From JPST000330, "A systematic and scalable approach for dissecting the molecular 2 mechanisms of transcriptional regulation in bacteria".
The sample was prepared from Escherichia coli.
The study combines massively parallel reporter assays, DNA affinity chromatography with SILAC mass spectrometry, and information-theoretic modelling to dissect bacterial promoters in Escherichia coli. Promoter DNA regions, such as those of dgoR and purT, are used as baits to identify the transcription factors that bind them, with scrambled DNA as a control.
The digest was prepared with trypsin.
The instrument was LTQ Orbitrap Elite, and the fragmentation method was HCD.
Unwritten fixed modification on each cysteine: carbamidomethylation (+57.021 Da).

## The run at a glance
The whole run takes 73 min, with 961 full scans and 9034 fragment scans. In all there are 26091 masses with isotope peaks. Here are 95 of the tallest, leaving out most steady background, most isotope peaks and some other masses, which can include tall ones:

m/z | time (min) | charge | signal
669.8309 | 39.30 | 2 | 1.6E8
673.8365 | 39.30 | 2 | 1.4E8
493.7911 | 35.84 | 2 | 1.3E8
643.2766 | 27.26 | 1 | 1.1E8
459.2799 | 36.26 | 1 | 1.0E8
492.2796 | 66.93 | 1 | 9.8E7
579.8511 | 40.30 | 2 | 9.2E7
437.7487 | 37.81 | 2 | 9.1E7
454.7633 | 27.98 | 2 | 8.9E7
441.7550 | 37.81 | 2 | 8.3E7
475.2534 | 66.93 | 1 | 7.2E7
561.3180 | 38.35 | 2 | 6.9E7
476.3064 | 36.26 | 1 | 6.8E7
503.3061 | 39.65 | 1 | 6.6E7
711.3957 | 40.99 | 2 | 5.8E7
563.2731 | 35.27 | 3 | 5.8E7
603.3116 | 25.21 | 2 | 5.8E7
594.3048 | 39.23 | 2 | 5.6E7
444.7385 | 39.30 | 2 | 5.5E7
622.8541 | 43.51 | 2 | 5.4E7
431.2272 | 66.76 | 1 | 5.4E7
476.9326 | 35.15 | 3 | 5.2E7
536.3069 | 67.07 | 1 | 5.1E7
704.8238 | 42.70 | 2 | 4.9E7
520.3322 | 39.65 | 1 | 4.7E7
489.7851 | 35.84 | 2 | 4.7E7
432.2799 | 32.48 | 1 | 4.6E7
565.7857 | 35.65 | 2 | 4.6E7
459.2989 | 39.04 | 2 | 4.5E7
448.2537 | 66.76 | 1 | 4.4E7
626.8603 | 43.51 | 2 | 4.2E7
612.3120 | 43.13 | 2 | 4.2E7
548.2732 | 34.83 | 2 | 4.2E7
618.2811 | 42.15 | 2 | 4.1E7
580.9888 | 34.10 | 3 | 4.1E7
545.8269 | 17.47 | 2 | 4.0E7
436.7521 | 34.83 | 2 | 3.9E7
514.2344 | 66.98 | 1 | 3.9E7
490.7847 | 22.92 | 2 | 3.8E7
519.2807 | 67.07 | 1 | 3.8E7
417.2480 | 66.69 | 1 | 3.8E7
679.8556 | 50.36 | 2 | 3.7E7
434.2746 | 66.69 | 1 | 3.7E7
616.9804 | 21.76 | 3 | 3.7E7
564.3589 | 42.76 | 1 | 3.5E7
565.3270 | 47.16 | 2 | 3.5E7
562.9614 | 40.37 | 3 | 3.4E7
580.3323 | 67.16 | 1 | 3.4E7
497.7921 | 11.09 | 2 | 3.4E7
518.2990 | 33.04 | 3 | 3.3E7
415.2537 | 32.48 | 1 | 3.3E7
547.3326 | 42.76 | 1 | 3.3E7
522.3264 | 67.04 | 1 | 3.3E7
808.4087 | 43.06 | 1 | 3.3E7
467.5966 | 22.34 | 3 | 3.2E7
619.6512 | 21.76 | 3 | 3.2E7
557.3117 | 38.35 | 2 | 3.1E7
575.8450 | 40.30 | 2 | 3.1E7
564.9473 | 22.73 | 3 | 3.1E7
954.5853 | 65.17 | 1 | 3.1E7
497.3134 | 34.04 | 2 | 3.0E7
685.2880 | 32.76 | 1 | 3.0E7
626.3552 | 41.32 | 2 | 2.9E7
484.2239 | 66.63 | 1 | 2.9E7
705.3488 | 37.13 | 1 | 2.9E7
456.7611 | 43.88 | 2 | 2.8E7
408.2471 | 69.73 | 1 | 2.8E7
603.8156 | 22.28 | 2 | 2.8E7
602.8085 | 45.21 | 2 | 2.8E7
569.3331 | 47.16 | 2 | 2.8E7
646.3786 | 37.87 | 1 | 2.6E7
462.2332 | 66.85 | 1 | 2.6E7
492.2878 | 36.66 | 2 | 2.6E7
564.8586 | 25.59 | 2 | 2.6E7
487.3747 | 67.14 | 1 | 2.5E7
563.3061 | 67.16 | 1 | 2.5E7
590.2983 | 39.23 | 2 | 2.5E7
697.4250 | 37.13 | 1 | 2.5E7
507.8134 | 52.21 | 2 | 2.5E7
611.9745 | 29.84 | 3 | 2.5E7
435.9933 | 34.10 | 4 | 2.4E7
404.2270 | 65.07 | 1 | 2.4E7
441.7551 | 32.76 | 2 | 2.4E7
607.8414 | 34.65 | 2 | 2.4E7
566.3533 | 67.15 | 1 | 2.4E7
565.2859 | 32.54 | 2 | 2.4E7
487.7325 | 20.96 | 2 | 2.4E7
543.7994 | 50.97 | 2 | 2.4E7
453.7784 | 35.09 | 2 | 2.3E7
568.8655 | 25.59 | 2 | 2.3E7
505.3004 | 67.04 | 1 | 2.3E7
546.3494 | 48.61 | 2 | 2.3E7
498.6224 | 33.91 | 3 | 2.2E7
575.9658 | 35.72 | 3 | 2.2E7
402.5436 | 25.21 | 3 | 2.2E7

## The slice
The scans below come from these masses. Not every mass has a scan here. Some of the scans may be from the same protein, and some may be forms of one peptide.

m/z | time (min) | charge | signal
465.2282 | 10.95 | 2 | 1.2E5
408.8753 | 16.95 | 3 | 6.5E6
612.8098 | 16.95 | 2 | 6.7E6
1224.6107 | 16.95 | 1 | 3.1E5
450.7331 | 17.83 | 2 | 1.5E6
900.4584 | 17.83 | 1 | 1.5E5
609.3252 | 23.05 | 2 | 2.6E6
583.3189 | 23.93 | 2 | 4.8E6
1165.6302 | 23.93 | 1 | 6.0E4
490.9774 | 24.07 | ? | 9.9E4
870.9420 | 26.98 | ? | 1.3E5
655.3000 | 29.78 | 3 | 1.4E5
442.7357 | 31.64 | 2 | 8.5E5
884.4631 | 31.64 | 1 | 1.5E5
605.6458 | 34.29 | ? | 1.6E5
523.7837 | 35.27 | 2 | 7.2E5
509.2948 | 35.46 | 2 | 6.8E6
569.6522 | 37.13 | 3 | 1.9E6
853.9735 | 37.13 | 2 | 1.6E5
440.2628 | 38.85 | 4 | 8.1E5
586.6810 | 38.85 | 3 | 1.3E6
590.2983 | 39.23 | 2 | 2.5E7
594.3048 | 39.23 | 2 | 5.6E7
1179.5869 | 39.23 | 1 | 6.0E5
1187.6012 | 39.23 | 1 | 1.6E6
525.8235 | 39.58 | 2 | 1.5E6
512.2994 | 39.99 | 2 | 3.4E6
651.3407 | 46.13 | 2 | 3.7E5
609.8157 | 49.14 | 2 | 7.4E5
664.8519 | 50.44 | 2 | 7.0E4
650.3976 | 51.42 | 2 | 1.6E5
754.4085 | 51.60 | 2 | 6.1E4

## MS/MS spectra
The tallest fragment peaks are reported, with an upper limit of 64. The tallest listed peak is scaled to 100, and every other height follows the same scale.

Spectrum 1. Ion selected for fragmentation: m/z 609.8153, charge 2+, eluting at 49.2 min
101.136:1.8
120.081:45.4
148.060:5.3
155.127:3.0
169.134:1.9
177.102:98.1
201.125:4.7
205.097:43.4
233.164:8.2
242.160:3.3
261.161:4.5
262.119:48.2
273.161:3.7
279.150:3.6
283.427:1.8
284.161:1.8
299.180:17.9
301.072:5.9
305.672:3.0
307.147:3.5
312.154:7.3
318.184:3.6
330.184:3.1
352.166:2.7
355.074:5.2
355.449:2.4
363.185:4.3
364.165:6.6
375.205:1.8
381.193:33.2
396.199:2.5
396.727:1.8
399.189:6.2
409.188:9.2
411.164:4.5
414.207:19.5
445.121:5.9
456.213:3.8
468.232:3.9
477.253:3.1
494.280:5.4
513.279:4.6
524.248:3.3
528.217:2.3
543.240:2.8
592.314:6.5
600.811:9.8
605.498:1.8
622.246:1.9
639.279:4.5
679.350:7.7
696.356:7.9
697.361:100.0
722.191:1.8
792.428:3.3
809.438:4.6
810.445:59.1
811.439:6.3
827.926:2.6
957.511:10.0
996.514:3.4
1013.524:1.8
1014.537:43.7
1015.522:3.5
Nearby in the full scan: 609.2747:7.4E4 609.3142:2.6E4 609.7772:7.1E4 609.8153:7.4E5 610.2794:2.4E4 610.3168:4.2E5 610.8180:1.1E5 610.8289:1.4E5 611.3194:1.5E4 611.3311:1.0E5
Annotated peaks: 155.127 [y1 +K[Label:13C(6)15N(2)]], 242.160 [y2 +S], 299.180 [y3 +G], 414.207 [y4 +D], 513.279 [y5 +V], 305.672 [y6^2+ +P], 697.361 [y7 +S], 810.445 [y8 +I], 957.511 [y9 +F], 1014.537 [y10 +G], 205.097 [b2 +GF], 262.119 [b3 +G], 409.188 [b4 +F], 396.199 [y4-H2O], 592.314 [y6-H2O], 679.350 [y7-H2O], 792.428 [y8-H2O], 396.727 [y8-H2O^2+], 996.514 [y10-H2O], 177.102 [a2], 381.193 [a4], 600.811 [precursor-H2O^2+], 201.125 [int(IS)], 233.164 [int(FI-CO)], 261.161 [int(FI)], 284.161 [int(SPV)], 312.154 [int(PVD)], 318.184 [int(GFI)], 352.166 [int(FGF)], 399.189 [int(SPVD)], 456.213 [int(PVDGS)], 120.081 [imm(F)], 811.439 [y8 13C]
Assignment: GFGFISPVDGSK[Label:13C(6)15N(2)]
Confidence: very strong, 99%
Close rivals: none
Source protein: Cold shock-like protein CspB (cspB, P36995)

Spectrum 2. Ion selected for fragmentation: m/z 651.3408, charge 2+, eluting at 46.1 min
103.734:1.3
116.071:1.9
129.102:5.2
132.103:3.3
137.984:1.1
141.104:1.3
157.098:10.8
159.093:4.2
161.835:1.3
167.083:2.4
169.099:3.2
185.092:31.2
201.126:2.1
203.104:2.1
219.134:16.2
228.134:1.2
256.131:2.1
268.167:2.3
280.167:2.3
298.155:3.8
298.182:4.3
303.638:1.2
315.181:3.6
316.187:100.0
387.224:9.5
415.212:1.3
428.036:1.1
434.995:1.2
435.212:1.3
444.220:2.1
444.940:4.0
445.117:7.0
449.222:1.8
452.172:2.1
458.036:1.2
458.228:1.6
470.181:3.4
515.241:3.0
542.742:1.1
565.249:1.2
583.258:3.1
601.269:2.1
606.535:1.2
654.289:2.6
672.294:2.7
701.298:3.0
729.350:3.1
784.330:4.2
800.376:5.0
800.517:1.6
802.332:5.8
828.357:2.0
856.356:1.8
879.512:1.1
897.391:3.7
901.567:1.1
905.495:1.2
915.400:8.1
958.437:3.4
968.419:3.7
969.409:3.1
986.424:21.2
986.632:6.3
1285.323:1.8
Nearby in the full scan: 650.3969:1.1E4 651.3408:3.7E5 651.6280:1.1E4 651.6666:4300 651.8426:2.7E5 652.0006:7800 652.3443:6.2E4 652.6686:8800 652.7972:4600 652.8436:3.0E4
Annotated peaks: 132.103 [y1 +L], 219.134 [y2 +S], 316.187 [y3 +P], 387.224 [y4 +A], 315.181 [b2 +WK], 444.220 [b3 +E], 458.228 [b8^2+], 201.126 [y2-H2O], 298.182 [y3-H2O], 298.155 [b2-NH3], 449.222 [b8-H2O^2+], 141.104 [int(AP-CO)], 157.098 [int(PS-CO)], 167.083 [int(PS-H2O)], 169.099 [int(AP)], 185.092 [int(PS)], 256.131 [int(APS)], 415.212 [int(EATL)], 159.093 [imm(W)]
Assignment: WKEGEATLAPSL
Confidence: very strong, 99%
Close rivals: none
Source protein: Alkyl hydroperoxide reductase C (ahpC, P0AE10)

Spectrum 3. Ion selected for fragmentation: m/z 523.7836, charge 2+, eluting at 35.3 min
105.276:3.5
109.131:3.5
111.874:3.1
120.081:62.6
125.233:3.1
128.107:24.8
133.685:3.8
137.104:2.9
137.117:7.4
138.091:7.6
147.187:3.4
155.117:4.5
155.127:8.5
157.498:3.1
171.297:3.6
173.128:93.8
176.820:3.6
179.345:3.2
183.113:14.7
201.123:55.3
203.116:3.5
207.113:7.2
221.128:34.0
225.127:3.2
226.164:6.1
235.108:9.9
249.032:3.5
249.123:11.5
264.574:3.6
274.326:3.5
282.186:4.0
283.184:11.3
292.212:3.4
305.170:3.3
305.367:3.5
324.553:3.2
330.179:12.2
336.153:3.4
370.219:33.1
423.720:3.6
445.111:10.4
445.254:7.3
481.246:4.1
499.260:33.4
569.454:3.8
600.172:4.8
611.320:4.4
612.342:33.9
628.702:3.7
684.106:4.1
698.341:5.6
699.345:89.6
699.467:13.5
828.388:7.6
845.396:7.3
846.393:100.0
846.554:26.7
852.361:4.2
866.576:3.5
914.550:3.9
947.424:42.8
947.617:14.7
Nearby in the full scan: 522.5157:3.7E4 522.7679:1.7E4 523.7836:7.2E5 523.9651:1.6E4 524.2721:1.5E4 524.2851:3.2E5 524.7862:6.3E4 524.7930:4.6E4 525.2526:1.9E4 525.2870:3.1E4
Annotated peaks: 155.127 [y1 +K[Label:13C(6)15N(2)]], 226.164 [y2 +A], 283.184 [y3 +G], 370.219 [y4 +S], 499.260 [y5 +E], 612.342 [y6 +I], 423.720 [y8^2+ +FS], 201.123 [b2 +VT], 137.117 [y1-H2O], 481.246 [y5-H2O], 183.113 [b2-H2O], 330.179 [b3-H2O], 173.128 [a2], 207.113 [int(FS-CO)], 221.128 [int(TF-CO)], 235.108 [int(FS)], 249.123 [int(TF)], 336.153 [int(TFS)], 120.081 [imm(F)]
Assignment: VTFSIESGAK[Label:13C(6)15N(2)]
Confidence: very strong, 99%
Close rivals: none
Source protein: Cold shock-like protein CspB (cspB, P36995)

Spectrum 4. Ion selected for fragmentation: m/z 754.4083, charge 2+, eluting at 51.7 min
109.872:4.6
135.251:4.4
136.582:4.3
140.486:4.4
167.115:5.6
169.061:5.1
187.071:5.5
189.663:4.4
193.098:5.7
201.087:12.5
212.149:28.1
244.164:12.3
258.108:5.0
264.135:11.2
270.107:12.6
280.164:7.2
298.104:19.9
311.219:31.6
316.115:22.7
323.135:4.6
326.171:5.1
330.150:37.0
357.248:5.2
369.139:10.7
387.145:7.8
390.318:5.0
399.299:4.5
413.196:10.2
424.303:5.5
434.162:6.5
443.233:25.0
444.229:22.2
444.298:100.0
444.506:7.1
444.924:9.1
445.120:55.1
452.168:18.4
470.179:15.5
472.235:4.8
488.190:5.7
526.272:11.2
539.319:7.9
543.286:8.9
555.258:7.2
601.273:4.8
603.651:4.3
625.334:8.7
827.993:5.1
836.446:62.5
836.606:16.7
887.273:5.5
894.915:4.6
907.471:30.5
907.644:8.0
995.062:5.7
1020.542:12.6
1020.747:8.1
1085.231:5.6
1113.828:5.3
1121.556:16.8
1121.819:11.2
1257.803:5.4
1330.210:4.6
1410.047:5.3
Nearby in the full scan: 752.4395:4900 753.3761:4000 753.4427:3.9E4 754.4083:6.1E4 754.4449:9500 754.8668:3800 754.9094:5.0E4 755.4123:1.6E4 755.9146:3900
Annotated peaks: 212.149 [y2 +GK[Label:13C(6)15N(2)]], 311.219 [y3 +V], 424.303 [y4 +L], 539.319 [y5 +D], 187.071 [b2 +EG], 316.115 [b3 +E], 387.145 [b4 +A], 488.190 [b5 +T], 601.273 [b6 +L], 169.061 [b2-H2O], 298.104 [b3-H2O], 369.139 [b4-H2O], 470.179 [b5-H2O], 258.108 [int(GEA)], 413.196 [int(PSLD)]
Assignment: EGEATLAPSLDLVGK[Label:13C(6)15N(2)]
Confidence: very strong, 99%
Close rivals: none
Source protein: Alkyl hydroperoxide reductase C (ahpC, P0AE10)

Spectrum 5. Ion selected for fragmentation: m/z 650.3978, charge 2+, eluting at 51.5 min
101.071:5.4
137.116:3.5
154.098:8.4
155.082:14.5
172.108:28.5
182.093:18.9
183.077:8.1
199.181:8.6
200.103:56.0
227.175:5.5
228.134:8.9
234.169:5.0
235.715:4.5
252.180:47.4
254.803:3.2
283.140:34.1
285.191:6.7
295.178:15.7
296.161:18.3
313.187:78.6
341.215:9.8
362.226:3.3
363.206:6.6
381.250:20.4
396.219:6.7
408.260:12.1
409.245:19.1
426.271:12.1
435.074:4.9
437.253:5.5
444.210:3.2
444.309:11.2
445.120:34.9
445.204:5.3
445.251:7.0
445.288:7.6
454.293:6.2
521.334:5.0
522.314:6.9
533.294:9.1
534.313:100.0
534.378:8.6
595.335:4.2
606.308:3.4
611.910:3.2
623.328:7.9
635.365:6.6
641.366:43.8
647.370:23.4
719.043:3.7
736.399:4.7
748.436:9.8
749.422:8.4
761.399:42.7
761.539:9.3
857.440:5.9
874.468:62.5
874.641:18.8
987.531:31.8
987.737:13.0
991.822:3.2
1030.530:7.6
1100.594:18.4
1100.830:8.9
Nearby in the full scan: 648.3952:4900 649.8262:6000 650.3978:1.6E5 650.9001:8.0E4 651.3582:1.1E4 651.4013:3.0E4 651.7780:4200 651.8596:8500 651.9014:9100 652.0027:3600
Annotated peaks: 252.180 [y2 +PK[Label:13C(6)15N(2)]], 534.313 [y5 +PGQ], 200.103 [b2 +QA], 313.187 [b3 +L], 426.271 [b4 +I], 137.116 [y1-H2O], 234.169 [y2-H2O], 362.226 [y3-H2O], 182.093 [b2-H2O], 183.077 [b2-NH3], 295.178 [b3-H2O], 296.161 [b3-NH3], 408.260 [b4-H2O], 409.245 [b4-NH3], 101.071 [a1], 172.108 [a2], 285.191 [a3], 155.082 [int(PG)], 199.181 [int(LI-CO)], 227.175 [int(LI)], 228.134 [int(LN)], 283.140 [int(PGQ)], 341.215 [int(ILN)], 396.219 [int(LPGQ)]
Assignment: QALILNLPGQPK[Label:13C(6)15N(2)]
Confidence: very strong, 99%
Close rivals: none
Source protein: Molybdopterin adenylyltransferase (mog, P0AF04)

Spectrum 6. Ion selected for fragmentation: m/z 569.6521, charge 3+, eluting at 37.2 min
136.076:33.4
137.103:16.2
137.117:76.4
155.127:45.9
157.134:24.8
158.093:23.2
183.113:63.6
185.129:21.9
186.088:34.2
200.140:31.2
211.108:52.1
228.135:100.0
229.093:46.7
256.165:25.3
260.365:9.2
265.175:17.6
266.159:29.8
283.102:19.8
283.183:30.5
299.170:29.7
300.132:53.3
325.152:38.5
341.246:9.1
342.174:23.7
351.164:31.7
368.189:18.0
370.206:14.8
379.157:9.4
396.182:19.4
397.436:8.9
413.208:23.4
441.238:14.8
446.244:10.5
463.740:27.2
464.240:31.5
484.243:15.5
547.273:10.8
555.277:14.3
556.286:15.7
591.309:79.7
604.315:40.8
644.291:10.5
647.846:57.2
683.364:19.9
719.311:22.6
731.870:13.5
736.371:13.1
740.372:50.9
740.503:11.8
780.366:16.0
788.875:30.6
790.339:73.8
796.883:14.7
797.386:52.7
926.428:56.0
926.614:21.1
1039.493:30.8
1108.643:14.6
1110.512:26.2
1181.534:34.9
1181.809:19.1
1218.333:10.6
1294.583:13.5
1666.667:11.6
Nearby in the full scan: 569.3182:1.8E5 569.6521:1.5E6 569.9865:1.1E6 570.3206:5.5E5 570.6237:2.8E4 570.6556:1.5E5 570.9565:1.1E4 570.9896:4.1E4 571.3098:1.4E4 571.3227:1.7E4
Annotated peaks: 155.127 [y1 +K[Label:13C(6)15N(2)]], 283.183 [y2 +Q], 446.244 [y3 +Y], 547.273 [y4 +T], 604.315 [y5 +G], 719.311 [y6 +D], 463.740 [y8^2+ +K[Label:13C(6)15N(2)]A], 591.309 [y11^2+ +AAI], 647.846 [y12^2+ +L], 683.364 [y13^2+ +A], 228.135 [b2 +LN], 342.174 [b3 +N], 413.208 [b4 +A], 137.117 [y1-H2O], 265.175 [y2-H2O], 266.159 [y2-NH3], 351.164 [y6-H2O^2+], 731.870 [y14-NH3^2+], 211.108 [b2-NH3], 325.152 [b3-NH3], 396.182 [b4-NH3], 200.140 [a2], 256.165 [int(ALA)], 299.170 [int(NAL)], 300.132 [int(NNA)], 370.206 [int(NALA)], 136.076 [imm(Y)], 464.240 [y8^2+ 13C]
Assignment: LNNALAAIK[Label:13C(6)15N(2)]ADGTYQK[Label:13C(6)15N(2)]
Confidence: very strong, 99%
Close rivals: none
Source protein: ABC transporter arginine-binding protein 1 (artJ, P30860)

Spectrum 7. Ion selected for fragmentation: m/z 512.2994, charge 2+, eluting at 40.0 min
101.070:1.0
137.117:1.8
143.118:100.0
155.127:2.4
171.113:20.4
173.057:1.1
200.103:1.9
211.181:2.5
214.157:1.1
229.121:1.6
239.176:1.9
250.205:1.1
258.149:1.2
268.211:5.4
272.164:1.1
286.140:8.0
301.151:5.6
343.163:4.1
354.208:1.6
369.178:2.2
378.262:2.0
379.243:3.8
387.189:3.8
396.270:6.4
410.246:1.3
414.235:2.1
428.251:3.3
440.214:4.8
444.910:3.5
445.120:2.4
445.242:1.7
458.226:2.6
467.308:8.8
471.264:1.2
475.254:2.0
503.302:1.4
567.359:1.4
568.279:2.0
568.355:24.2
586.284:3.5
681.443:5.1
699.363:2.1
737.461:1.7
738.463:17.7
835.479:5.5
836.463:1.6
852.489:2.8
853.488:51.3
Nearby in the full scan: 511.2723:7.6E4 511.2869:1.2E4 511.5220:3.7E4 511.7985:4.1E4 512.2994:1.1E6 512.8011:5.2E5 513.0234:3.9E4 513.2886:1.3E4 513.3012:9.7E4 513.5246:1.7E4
Annotated peaks: 155.127 [y1 +K[Label:13C(6)15N(2)]], 268.211 [y2 +L], 396.270 [y3 +Q], 467.308 [y4 +A], 568.355 [y5 +T], 681.443 [y6 +L], 738.463 [y7 +G], 853.488 [y8 +D], 171.113 [b2 +GI], 286.140 [b3 +D], 343.163 [b4 +G], 137.117 [y1-H2O], 250.205 [y2-H2O], 378.262 [y3-H2O], 379.243 [y3-NH3], 835.479 [y8-H2O], 836.463 [y8-NH3], 143.118 [a2], 258.149 [a3], 173.057 [int(DG)], 200.103 [int(AQ)], 229.121 [int(ID)], 272.164 [int(GLT)], 301.151 [int(TAQ)], 387.189 [int(DGLT)], 414.235 [int(LTAQ)], 101.070 [imm(Q)]
Assignment: GIDGLTAQLK[Label:13C(6)15N(2)]
Confidence: very strong, 99%
Close rivals: none
Source protein: Intermembrane phospholipid transport system binding protein MlaC (mlaC, P0ADV7)

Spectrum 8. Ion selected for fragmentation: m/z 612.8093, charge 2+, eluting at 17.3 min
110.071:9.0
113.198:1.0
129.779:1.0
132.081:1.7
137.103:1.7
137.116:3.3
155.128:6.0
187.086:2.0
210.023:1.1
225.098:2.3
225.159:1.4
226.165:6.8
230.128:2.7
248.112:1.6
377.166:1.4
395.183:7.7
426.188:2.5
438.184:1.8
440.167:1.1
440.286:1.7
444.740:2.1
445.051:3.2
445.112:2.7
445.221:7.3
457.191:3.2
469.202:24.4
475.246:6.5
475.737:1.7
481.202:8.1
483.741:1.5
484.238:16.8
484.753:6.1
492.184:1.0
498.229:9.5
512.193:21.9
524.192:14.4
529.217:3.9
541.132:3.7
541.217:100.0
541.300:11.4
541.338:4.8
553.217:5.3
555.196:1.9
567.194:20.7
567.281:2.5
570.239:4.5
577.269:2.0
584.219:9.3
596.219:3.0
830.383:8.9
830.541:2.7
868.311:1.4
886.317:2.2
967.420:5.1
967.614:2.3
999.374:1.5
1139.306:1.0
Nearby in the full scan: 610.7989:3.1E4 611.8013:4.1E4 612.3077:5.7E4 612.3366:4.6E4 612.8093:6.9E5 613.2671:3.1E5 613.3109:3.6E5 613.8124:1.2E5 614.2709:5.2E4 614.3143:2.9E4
Annotated peaks: 155.128 [y1 +K[Label:13C(6)15N(2)]], 226.165 [y2 +A], 440.286 [y4 +TI], 484.238 [y9^2+], 577.269 [y10^2+ +W], 395.183 [b3 +AWH], 137.116 [y1-H2O], 475.246 [y9-H2O^2+], 475.737 [y9-NH3^2+], 377.166 [b3-H2O], 230.128 [a2], 110.071 [imm(H)]
Assignment: AWHSSSETIAK[Label:13C(6)15N(2)]
Confidence: very strong, 99%
Close rivals: none
Source protein: Alkyl hydroperoxide reductase C (ahpC, P0AE10)

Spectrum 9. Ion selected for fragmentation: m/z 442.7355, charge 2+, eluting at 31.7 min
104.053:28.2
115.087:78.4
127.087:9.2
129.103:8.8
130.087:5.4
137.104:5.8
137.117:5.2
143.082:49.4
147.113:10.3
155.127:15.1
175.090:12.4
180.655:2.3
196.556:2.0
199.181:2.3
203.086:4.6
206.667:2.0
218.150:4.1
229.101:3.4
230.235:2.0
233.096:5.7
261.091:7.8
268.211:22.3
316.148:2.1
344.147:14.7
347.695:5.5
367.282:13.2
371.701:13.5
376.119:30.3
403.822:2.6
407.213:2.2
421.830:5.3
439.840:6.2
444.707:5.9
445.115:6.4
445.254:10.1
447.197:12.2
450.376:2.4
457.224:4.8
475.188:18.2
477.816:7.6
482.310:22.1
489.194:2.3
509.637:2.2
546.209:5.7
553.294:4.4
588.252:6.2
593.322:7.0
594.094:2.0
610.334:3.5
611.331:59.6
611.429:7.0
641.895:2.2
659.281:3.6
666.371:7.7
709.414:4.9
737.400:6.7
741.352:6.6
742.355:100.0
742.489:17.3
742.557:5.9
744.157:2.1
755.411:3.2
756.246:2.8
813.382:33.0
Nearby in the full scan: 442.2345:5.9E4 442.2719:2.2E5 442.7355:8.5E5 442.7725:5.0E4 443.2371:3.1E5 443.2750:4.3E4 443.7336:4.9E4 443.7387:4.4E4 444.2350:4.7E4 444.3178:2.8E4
Annotated peaks: 155.127 [y1 +K[Label:13C(6)15N(2)]], 268.211 [y2 +L], 367.282 [y3 +V], 482.310 [y4 +D], 371.701 [y6^2+ +ME], 407.213 [y7^2+ +A], 143.082 [b2 +AA], 137.117 [y1-H2O], 115.087 [a2], 175.090 [int(AM-CO)], 203.086 [int(AM)], 233.096 [int(ME-CO)], 261.091 [int(ME)], 344.147 [int(EDV)], 376.119 [int(MED)], 457.224 [int(EDVL)], 475.188 [int(MEDV)], 104.053 [imm(M)]
Assignment: AAMEDVLK[Label:13C(6)15N(2)]
Confidence: very strong, 99%
Close rivals: none
Source protein: S-ribosylhomocysteine lyase (luxS, Q8X902)

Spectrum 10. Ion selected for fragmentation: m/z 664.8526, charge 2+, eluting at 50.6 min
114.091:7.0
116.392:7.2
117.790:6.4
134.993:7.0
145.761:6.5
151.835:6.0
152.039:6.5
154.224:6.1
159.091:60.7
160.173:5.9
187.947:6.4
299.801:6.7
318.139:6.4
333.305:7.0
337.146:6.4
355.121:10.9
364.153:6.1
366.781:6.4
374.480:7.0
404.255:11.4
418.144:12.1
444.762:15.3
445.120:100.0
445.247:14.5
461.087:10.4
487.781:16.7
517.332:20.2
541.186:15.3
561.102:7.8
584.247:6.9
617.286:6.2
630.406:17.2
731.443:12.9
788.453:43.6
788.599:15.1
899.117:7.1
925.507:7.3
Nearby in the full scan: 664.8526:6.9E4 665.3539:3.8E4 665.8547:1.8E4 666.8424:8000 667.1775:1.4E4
Annotated peaks: 404.255 [y3 +RTK], 517.332 [y4 +L], 630.406 [y5 +L], 731.443 [y6 +T], 788.453 [y7 +G], 487.781 [y8^2+ +W], 355.121 [b3 +[Gln->pyro-Glu]-QNE], 541.186 [b4 +W], 159.091 [imm(W)]
Assignment: [Gln->pyro-Glu]-QNEWGTLLRTK
Confidence: very strong, 99%
Close rivals: none
Source protein: Intermembrane phospholipid transport system binding protein MlaC (mlaC, P0ADV7)

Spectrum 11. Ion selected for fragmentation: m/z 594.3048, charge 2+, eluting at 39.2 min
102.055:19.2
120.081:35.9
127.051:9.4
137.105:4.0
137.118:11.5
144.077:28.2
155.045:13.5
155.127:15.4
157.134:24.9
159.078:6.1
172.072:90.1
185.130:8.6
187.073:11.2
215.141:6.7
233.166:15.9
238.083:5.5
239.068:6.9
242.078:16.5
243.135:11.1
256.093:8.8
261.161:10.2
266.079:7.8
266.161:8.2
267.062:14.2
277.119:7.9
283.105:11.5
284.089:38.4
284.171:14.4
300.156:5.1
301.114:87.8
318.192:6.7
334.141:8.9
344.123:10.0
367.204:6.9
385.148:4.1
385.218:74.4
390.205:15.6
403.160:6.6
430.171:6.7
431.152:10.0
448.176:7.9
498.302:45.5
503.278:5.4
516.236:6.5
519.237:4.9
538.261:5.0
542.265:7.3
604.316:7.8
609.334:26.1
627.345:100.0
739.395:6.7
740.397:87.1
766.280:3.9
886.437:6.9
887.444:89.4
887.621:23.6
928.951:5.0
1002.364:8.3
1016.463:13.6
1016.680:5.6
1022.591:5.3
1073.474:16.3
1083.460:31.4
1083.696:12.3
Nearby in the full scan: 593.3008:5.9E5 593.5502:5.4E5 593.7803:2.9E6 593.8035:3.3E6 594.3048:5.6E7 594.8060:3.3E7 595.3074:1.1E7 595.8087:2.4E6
Annotated peaks: 155.127 [y1 +K[Label:13C(6)15N(2)]], 284.171 [y2 +E], 385.218 [y3 +T], 498.302 [y4 +I], 627.345 [y5 +E], 172.072 [b2 +NG], 301.114 [b3 +E], 137.118 [y1-H2O], 266.161 [y2-H2O], 367.204 [y3-H2O], 609.334 [y5-H2O], 155.045 [b2-NH3], 283.105 [b3-H2O], 284.089 [b3-NH3], 430.171 [b4-H2O], 431.152 [b4-NH3], 886.437 [b8-H2O], 1016.463 [b9-NH3], 144.077 [a2], 159.078 [int(GE-CO)], 187.073 [int(GE)], 215.141 [int(IT)], 233.166 [int(FI-CO)], 243.135 [int(IE)], 261.161 [int(FI)], 277.119 [int(EF)], 334.141 [int(GEF)], 390.205 [int(EFI)], 102.055 [imm(E)], 120.081 [imm(F)]
Assignment: NGEFIEITEK[Label:13C(6)15N(2)]
Confidence: very strong, 99%
Close rivals: none
Source protein: Alkyl hydroperoxide reductase C (ahpC, P0AE10)

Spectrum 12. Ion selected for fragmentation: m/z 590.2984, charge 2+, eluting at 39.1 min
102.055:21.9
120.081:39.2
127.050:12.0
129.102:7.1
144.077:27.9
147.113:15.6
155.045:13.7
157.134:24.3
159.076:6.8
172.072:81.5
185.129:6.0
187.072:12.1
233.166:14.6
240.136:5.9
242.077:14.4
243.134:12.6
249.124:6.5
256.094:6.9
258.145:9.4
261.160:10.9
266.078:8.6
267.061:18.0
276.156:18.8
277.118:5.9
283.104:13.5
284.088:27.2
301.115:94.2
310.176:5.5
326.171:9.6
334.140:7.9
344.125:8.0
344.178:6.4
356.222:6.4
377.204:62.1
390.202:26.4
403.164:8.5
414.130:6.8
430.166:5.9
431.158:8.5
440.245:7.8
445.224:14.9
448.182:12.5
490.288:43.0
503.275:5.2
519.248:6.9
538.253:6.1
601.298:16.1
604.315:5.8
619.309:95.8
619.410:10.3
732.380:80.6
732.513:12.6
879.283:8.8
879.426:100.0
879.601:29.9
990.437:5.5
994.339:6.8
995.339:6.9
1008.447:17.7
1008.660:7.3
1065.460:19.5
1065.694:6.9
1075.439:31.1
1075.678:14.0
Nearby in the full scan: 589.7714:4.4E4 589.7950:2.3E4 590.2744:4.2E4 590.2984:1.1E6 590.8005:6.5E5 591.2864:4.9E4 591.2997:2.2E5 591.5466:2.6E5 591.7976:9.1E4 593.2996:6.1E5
Against scan 11, the neutral mass is about 8.01 Da lighter. The peaks in common include that scan's b2 and b3. Moved by the same mass: scan 11's y1 to 147.113, y2 to 276.156, y3 to 377.204, y4 to 490.288.
Annotated peaks: 147.113 [y1 +K], 276.156 [y2 +E], 377.204 [y3 +T], 490.288 [y4 +I], 440.245 [y7^2+ +FIE], 172.072 [b2 +NG], 301.115 [b3 +E], 448.182 [b4 +F], 129.102 [y1-H2O], 258.145 [y2-H2O], 155.045 [b2-NH3], 283.104 [b3-H2O], 284.088 [b3-NH3], 431.158 [b4-NH3], 144.077 [a2], 159.076 [int(GE-CO)], 187.072 [int(GE)], 233.166 [int(FI-CO)], 243.134 [int(IE)], 249.124 [int(EF-CO)], 261.160 [int(FI)], 277.118 [int(EF)], 326.171 [int(EIT-H2O)], 334.140 [int(GEF)], 344.178 [int(EIT)], 356.222 [int(IEI)], 390.202 [int(EFI)], 519.248 [int(EFIE)], 102.055 [imm(E)], 120.081 [imm(F)]
Assignment: NGEFIEITEK
Confidence: very strong, 99%
Close rivals: none
Source protein: Alkyl hydroperoxide reductase C (ahpC, P0AE10)

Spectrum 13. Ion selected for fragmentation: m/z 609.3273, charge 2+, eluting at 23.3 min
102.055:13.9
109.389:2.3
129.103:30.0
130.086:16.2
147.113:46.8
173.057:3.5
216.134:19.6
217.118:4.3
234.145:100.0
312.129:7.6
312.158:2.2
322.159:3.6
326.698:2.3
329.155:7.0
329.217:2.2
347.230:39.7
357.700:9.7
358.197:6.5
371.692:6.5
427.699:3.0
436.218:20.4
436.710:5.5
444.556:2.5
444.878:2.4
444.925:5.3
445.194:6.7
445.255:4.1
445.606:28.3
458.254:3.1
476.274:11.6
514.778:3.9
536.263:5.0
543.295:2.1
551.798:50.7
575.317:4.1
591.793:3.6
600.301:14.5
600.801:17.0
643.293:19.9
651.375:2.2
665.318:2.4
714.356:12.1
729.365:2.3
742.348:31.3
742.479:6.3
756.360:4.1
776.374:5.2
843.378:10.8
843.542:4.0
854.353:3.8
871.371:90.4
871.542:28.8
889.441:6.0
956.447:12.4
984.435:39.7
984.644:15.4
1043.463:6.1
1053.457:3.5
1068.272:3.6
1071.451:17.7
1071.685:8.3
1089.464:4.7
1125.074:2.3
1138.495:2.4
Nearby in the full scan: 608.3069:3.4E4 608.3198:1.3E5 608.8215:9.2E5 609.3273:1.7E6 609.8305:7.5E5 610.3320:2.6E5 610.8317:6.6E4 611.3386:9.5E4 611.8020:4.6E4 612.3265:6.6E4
Annotated peaks: 147.113 [y1 +K], 234.145 [y2 +S], 347.230 [y3 +L], 476.274 [y4 +E], 445.255 [y8^2+], 173.057 [b2 +DG], 329.155 [b3 +R], 322.159 [b6^2+ +ISN], 371.692 [b7^2+ +V], 436.218 [b8^2+ +E], 536.263 [b10^2+ +LS], 129.103 [y1-H2O], 130.086 [y1-NH3], 216.134 [y2-H2O], 217.118 [y2-NH3], 329.217 [y3-H2O], 458.254 [y4-H2O], 543.295 [y10-NH3^2+], 312.129 [b3-NH3], 427.699 [b8-NH3^2+], 600.801 [precursor-NH3^2+], 102.055 [imm(E)]
Assignment: DGRISNVELSK
Confidence: very strong, 99%
Close rivals: none
Source protein: Leucine-responsive regulatory protein (lrp, P0ACJ2)

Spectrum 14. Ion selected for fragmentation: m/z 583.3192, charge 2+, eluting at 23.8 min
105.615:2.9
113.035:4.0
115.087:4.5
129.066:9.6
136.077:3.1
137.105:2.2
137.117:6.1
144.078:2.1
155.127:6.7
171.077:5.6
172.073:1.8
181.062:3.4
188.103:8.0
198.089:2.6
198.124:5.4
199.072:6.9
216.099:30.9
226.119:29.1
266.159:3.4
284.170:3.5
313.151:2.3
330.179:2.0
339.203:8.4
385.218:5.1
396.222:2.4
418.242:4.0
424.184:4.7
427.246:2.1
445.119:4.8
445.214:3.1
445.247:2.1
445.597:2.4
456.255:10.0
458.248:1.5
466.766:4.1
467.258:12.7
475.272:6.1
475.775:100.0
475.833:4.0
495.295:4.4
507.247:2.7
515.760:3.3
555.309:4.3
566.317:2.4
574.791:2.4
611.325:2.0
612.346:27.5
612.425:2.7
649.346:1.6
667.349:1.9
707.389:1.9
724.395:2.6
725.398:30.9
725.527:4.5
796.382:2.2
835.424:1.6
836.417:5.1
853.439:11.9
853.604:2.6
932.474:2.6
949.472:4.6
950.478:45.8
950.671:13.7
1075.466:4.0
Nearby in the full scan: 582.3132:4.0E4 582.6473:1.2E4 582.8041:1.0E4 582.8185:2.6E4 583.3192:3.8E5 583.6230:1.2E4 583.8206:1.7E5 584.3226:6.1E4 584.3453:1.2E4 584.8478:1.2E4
Annotated peaks: 155.127 [y1 +K[Label:13C(6)15N(2)]], 284.170 [y2 +E], 385.218 [y3 +T], 456.255 [y4 +A], 612.346 [y6 +GV], 427.246 [y8^2+ +QL], 475.775 [y9^2+ +P], 216.099 [b2 +TN], 313.151 [b3 +P], 137.117 [y1-H2O], 266.159 [y2-H2O], 418.242 [y8-H2O^2+], 466.766 [y9-H2O^2+], 467.258 [y9-NH3^2+], 198.089 [b2-H2O], 199.072 [b2-NH3], 424.184 [b4-NH3], 188.103 [a2], 198.124 [int(PQ-CO)], 226.119 [int(PQ)], 339.203 [int(PQL)], 396.222 [int(PQLG)], 495.295 [int(PQLGV)]
Assignment: TNPQLGVATEK[Label:13C(6)15N(2)]
Confidence: very strong, 99%
Close rivals: none
Source protein: ABC transporter arginine-binding protein 1 (artJ, P30860)

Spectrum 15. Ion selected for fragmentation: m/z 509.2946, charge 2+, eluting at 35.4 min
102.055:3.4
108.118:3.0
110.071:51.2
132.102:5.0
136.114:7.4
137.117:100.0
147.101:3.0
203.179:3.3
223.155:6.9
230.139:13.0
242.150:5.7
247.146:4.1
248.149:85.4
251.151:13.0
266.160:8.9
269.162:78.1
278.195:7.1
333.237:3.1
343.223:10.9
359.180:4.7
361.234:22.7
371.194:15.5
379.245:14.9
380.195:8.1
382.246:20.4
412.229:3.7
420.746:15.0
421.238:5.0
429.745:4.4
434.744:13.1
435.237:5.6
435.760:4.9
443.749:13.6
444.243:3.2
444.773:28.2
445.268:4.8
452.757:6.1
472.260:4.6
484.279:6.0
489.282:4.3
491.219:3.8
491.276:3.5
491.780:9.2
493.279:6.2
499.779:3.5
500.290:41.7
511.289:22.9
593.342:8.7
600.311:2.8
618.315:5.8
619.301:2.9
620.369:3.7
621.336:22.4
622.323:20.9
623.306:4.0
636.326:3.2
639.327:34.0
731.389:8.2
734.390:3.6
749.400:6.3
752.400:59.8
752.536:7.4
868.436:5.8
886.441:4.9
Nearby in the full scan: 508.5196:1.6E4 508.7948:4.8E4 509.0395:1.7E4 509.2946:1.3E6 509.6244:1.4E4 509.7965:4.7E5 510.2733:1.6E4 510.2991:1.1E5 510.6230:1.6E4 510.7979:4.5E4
Annotated peaks: 132.102 [y1 +I], 269.162 [y2 +H], 382.246 [y3 +L], 511.289 [y4 +E], 444.773 [y7^2+ +K[Label:13C(6)15N(2)]LQ], 266.160 [b2 +EK[Label:13C(6)15N(2)]], 379.245 [b3 +L], 443.749 [b7^2+], 251.151 [y2-H2O], 493.279 [y4-H2O], 247.146 [y4-H2O^2+], 621.336 [y5-H2O], 622.323 [y5-NH3], 248.149 [b2-H2O], 361.234 [b3-H2O], 434.744 [b7-H2O^2+], 435.237 [b7-NH3^2+], 102.055 [a1], 500.290 [precursor-H2O^2+], 242.150 [int(LQ)], 371.194 [int(LQE)], 380.195 [int(ELH)], 484.279 [int(LQEL)], 110.071 [imm(H)], 444.243 [b7^2+ 13C], 445.268 [y7^2+ 13C]
Assignment: EK[Label:13C(6)15N(2)]LQELHI
Confidence: very strong, 99%
Close rivals: none
Source protein: S-ribosylhomocysteine lyase (luxS, Q8X902)

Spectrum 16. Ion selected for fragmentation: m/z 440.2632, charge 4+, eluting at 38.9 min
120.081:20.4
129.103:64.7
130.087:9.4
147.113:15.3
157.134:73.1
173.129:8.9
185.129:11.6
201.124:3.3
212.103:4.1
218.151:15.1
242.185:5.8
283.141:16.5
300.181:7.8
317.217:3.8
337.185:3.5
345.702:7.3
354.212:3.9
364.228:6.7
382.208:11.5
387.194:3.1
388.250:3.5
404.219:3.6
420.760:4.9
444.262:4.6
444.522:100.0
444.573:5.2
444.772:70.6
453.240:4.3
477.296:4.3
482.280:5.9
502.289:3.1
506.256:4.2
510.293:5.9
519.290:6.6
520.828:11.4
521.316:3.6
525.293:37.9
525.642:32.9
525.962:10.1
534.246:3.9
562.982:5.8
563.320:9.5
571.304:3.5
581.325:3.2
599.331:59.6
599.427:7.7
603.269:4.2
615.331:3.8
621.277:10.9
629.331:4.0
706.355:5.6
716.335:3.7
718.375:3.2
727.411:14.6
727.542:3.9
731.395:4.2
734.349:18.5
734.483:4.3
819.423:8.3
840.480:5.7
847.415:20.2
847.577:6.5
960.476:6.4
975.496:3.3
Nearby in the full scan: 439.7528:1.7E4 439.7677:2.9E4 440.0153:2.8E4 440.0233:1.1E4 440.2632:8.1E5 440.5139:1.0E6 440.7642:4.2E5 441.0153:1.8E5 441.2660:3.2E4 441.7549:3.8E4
Annotated peaks: 147.113 [y1 +K], 218.151 [y2 +A], 317.217 [y3 +V], 388.250 [y4 +A], 502.289 [y5 +N], 599.331 [y6 +P], 300.181 [y6^2+], 727.411 [y7 +K], 364.228 [y7^2+], 420.760 [y8^2+ +I], 477.296 [y9^2+ +I], 520.828 [y10^2+ +S], 482.280 [y13^3+ +RTF], 525.293 [y14^3+ +E], 562.982 [y15^3+ +I], 185.129 [b2 +AI], 571.304 [b5 +ERT], 718.375 [b6 +F], 129.103 [y1-H2O], 130.087 [y1-NH3], 201.124 [y2-NH3], 453.240 [b4-NH3], 157.134 [a2], 387.194 [int(ERT)], 120.081 [imm(F)], 563.320 [y15^3+ 13C]
Assignment: AIERTFSIIKPNAVAK
Confidence: very strong, 99%
Close rivals: none
Source protein: Nucleoside diphosphate kinase (ndk, P0A764)

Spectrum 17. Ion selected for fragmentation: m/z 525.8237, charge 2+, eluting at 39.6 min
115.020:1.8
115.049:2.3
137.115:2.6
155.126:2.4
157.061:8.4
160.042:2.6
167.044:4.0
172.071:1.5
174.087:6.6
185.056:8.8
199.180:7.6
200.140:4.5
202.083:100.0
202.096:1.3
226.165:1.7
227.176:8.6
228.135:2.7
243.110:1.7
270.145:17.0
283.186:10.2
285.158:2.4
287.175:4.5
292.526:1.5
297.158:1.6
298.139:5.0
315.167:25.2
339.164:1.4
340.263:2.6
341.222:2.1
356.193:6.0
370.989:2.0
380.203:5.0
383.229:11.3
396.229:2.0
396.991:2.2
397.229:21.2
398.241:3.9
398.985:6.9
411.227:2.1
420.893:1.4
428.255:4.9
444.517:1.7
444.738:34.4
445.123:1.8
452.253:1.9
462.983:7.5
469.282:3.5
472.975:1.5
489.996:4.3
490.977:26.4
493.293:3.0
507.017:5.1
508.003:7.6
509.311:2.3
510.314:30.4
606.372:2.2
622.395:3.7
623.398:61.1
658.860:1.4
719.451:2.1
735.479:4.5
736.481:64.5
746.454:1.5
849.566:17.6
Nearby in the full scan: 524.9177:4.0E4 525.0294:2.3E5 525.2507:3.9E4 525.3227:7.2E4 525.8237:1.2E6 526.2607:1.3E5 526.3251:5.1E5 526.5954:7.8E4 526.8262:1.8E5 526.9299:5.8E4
Annotated peaks: 155.126 [y1 +K[Label:13C(6)15N(2)]], 226.165 [y2 +A], 283.186 [y3 +G], 397.229 [y4 +N], 510.314 [y5 +I], 623.398 [y6 +I], 736.481 [y7 +L], 849.566 [y8 +I], 202.083 [b2 +SN], 315.167 [b3 +I], 428.255 [b4 +L], 137.115 [y1-H2O], 380.203 [y4-NH3], 606.372 [y6-NH3], 719.451 [y7-NH3], 185.056 [b2-NH3], 297.158 [b3-H2O], 298.139 [b3-NH3], 411.227 [b4-NH3], 174.087 [a2], 287.175 [a3], 172.071 [int(NG)], 199.180 [int(IL-CO)], 200.140 [int(NI-CO)], 227.176 [int(IL)], 228.135 [int(NI)], 243.110 [int(NGA)], 285.158 [int(ING)], 340.263 [int(ILI)], 341.222 [int(NIL)], 356.193 [int(INGA)], 398.241 [int(IING)]
Assignment: SNILIINGAK[Label:13C(6)15N(2)]
Confidence: very strong, 99%
Close rivals: none
Source protein: NADPH:quinone oxidoreductase MdaB (mdaB, P0AEY7)

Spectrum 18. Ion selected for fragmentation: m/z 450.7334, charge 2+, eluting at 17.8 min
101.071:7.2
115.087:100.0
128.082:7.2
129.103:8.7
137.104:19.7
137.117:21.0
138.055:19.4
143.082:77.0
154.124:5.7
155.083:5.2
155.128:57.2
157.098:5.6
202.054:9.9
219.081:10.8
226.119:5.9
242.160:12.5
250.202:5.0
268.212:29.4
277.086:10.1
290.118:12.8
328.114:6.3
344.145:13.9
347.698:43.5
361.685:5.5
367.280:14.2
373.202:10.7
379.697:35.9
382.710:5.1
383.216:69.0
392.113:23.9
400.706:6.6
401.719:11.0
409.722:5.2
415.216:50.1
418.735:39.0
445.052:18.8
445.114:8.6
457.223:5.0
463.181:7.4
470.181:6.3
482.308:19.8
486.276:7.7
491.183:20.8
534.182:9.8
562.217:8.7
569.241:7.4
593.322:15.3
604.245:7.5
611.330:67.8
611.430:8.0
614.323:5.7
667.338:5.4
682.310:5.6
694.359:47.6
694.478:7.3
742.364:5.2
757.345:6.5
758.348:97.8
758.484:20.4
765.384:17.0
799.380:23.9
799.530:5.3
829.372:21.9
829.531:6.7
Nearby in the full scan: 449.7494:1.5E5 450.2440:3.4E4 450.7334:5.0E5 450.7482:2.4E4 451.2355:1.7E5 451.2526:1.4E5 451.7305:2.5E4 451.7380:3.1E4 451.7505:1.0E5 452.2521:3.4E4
Compared with scan 9, this peptide measures about 16.00 Da heavier. The peaks in common include that scan's b2, y1, y2, y3 and y4. Shifted by that mass, divided by the ion's charge: scan 9's y6^2+ to 379.697, y7^2+ to 415.216.
Annotated peaks: 155.128 [y1 +K[Label:13C(6)15N(2)]], 268.212 [y2 +L], 367.280 [y3 +V], 482.308 [y4 +D], 379.697 [y6^2+ +M[Oxidation]E], 415.216 [y7^2+ +A], 143.082 [b2 +AA], 290.118 [b3 +M[Oxidation]], 137.117 [y1-H2O], 250.202 [y2-H2O], 347.698 [y6-CH4SO^2+], 383.216 [y7-CH4SO^2+], 226.119 [b3-CH4SO], 115.087 [a2], 418.735 [precursor-CH4SO^2+], 344.145 [int(EDV)], 392.113 [int(M[Oxidation]ED)], 491.183 [int(M[Oxidation]EDV)]
Assignment: AAM[Oxidation]EDVLK[Label:13C(6)15N(2)]
Confidence: very strong, 99%
Close rivals: none
Source protein: S-ribosylhomocysteine lyase (luxS, Q8X902)

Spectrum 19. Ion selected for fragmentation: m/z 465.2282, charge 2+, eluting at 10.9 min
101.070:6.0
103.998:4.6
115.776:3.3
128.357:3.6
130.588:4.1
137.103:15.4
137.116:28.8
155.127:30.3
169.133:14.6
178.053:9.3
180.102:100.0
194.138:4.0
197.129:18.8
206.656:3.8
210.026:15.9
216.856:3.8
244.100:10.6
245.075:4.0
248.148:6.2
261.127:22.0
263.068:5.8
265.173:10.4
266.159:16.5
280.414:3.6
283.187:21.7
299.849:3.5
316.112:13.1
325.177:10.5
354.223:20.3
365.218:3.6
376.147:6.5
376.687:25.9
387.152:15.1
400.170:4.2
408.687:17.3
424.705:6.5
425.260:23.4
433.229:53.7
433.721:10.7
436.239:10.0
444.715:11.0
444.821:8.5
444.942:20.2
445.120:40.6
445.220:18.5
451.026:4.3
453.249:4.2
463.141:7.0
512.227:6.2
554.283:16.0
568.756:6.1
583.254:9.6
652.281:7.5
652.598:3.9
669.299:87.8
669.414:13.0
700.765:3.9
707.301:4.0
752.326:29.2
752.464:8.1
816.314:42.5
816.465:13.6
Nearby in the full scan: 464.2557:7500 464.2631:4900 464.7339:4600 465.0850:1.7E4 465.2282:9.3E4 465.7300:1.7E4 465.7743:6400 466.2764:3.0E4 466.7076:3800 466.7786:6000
Annotated peaks: 155.127 [y1 +K[Label:13C(6)15N(2)]], 283.187 [y2 +Q], 354.223 [y3 +A], 425.260 [y4 +A], 408.687 [y7^2+ +M[Oxidation]DE], 261.127 [b2 +LM[Oxidation]], 137.116 [y1-H2O], 265.173 [y2-H2O], 266.159 [y2-NH3], 376.687 [y7-CH4SO^2+], 400.170 [y7-NH3^2+], 197.129 [b2-CH4SO], 512.227 [b5-CH4SO], 433.229 [precursor-CH4SO^2+], 101.070 [imm(Q)]
Assignment: LM[Oxidation]DEAAQK[Label:13C(6)15N(2)]
Confidence: very strong, 99%
Close rivals: none
Source protein: Intermembrane phospholipid transport system binding protein MlaC (mlaC, P0ADV7)

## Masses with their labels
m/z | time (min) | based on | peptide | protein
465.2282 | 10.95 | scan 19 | LM[Oxidation]DEAAQK[Label:13C(6)15N(2)] | mlaC
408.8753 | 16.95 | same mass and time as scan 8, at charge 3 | AWHSSSETIAK[Label:13C(6)15N(2)] | ahpC
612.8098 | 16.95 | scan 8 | AWHSSSETIAK[Label:13C(6)15N(2)] | ahpC
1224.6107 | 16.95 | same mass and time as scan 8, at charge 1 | AWHSSSETIAK[Label:13C(6)15N(2)] | ahpC
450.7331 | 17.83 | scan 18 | AAM[Oxidation]EDVLK[Label:13C(6)15N(2)] | luxS
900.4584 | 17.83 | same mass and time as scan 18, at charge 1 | AAM[Oxidation]EDVLK[Label:13C(6)15N(2)] | luxS
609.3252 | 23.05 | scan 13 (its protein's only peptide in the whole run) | DGRISNVELSK | lrp (rests on one peptide)
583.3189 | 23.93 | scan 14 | TNPQLGVATEK[Label:13C(6)15N(2)] | artJ
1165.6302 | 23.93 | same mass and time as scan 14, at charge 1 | TNPQLGVATEK[Label:13C(6)15N(2)] | artJ
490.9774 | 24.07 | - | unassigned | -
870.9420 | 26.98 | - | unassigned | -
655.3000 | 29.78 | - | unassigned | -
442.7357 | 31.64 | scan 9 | AAMEDVLK[Label:13C(6)15N(2)] | luxS
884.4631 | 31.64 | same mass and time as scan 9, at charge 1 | AAMEDVLK[Label:13C(6)15N(2)] | luxS
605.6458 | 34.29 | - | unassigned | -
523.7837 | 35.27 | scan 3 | VTFSIESGAK[Label:13C(6)15N(2)] | cspB
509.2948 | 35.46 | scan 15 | EK[Label:13C(6)15N(2)]LQELHI | luxS
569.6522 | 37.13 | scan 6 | LNNALAAIK[Label:13C(6)15N(2)]ADGTYQK[Label:13C(6)15N(2)] | artJ
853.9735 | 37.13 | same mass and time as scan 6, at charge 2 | LNNALAAIK[Label:13C(6)15N(2)]ADGTYQK[Label:13C(6)15N(2)] | artJ
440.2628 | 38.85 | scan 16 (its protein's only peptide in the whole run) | AIERTFSIIKPNAVAK | ndk (rests on one peptide)
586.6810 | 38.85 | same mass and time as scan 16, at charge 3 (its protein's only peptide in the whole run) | AIERTFSIIKPNAVAK | ndk (rests on one peptide)
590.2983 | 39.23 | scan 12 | NGEFIEITEK | ahpC
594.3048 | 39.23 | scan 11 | NGEFIEITEK[Label:13C(6)15N(2)] | ahpC
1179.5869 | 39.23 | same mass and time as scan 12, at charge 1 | NGEFIEITEK | ahpC
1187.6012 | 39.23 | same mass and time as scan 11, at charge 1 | NGEFIEITEK[Label:13C(6)15N(2)] | ahpC
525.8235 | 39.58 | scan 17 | SNILIINGAK[Label:13C(6)15N(2)] | mdaB
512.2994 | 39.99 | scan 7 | GIDGLTAQLK[Label:13C(6)15N(2)] | mlaC
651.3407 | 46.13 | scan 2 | WKEGEATLAPSL | ahpC
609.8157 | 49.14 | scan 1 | GFGFISPVDGSK[Label:13C(6)15N(2)] | cspB
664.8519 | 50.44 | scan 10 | [Gln->pyro-Glu]-QNEWGTLLRTK | mlaC
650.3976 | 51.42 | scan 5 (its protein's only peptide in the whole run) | QALILNLPGQPK[Label:13C(6)15N(2)] | mog (rests on one peptide)
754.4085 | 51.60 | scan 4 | EGEATLAPSLDLVGK[Label:13C(6)15N(2)] | ahpC

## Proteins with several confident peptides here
- Scans 1 and 3: 2 peptides of Cold shock-like protein CspB (cspB, P36995). These scans cover residues 17-28 and 51-60 of its 71 residues.
- Scans 2, 4, 8, 11 and 12: 4 peptides of Alkyl hydroperoxide reductase C (ahpC, P0AE10). These scans cover residues 18-27, 81-91 and 170-186 of its 187 residues.
- Scans 6 and 14: 2 peptides of ABC transporter arginine-binding protein 1 (artJ, P30860). These scans cover residues 184-194 and 220-235 of its 243 residues.
- Scans 7, 10 and 19: 3 peptides of Intermembrane phospholipid transport system binding protein MlaC (mlaC, P0ADV7). These scans cover residues 30-37 and 178-198 of its 211 residues.
- Scans 9, 15 and 18: 2 peptides of S-ribosylhomocysteine lyase (luxS, Q8X902). These scans cover residues 106-113 and 164-171 of its 171 residues.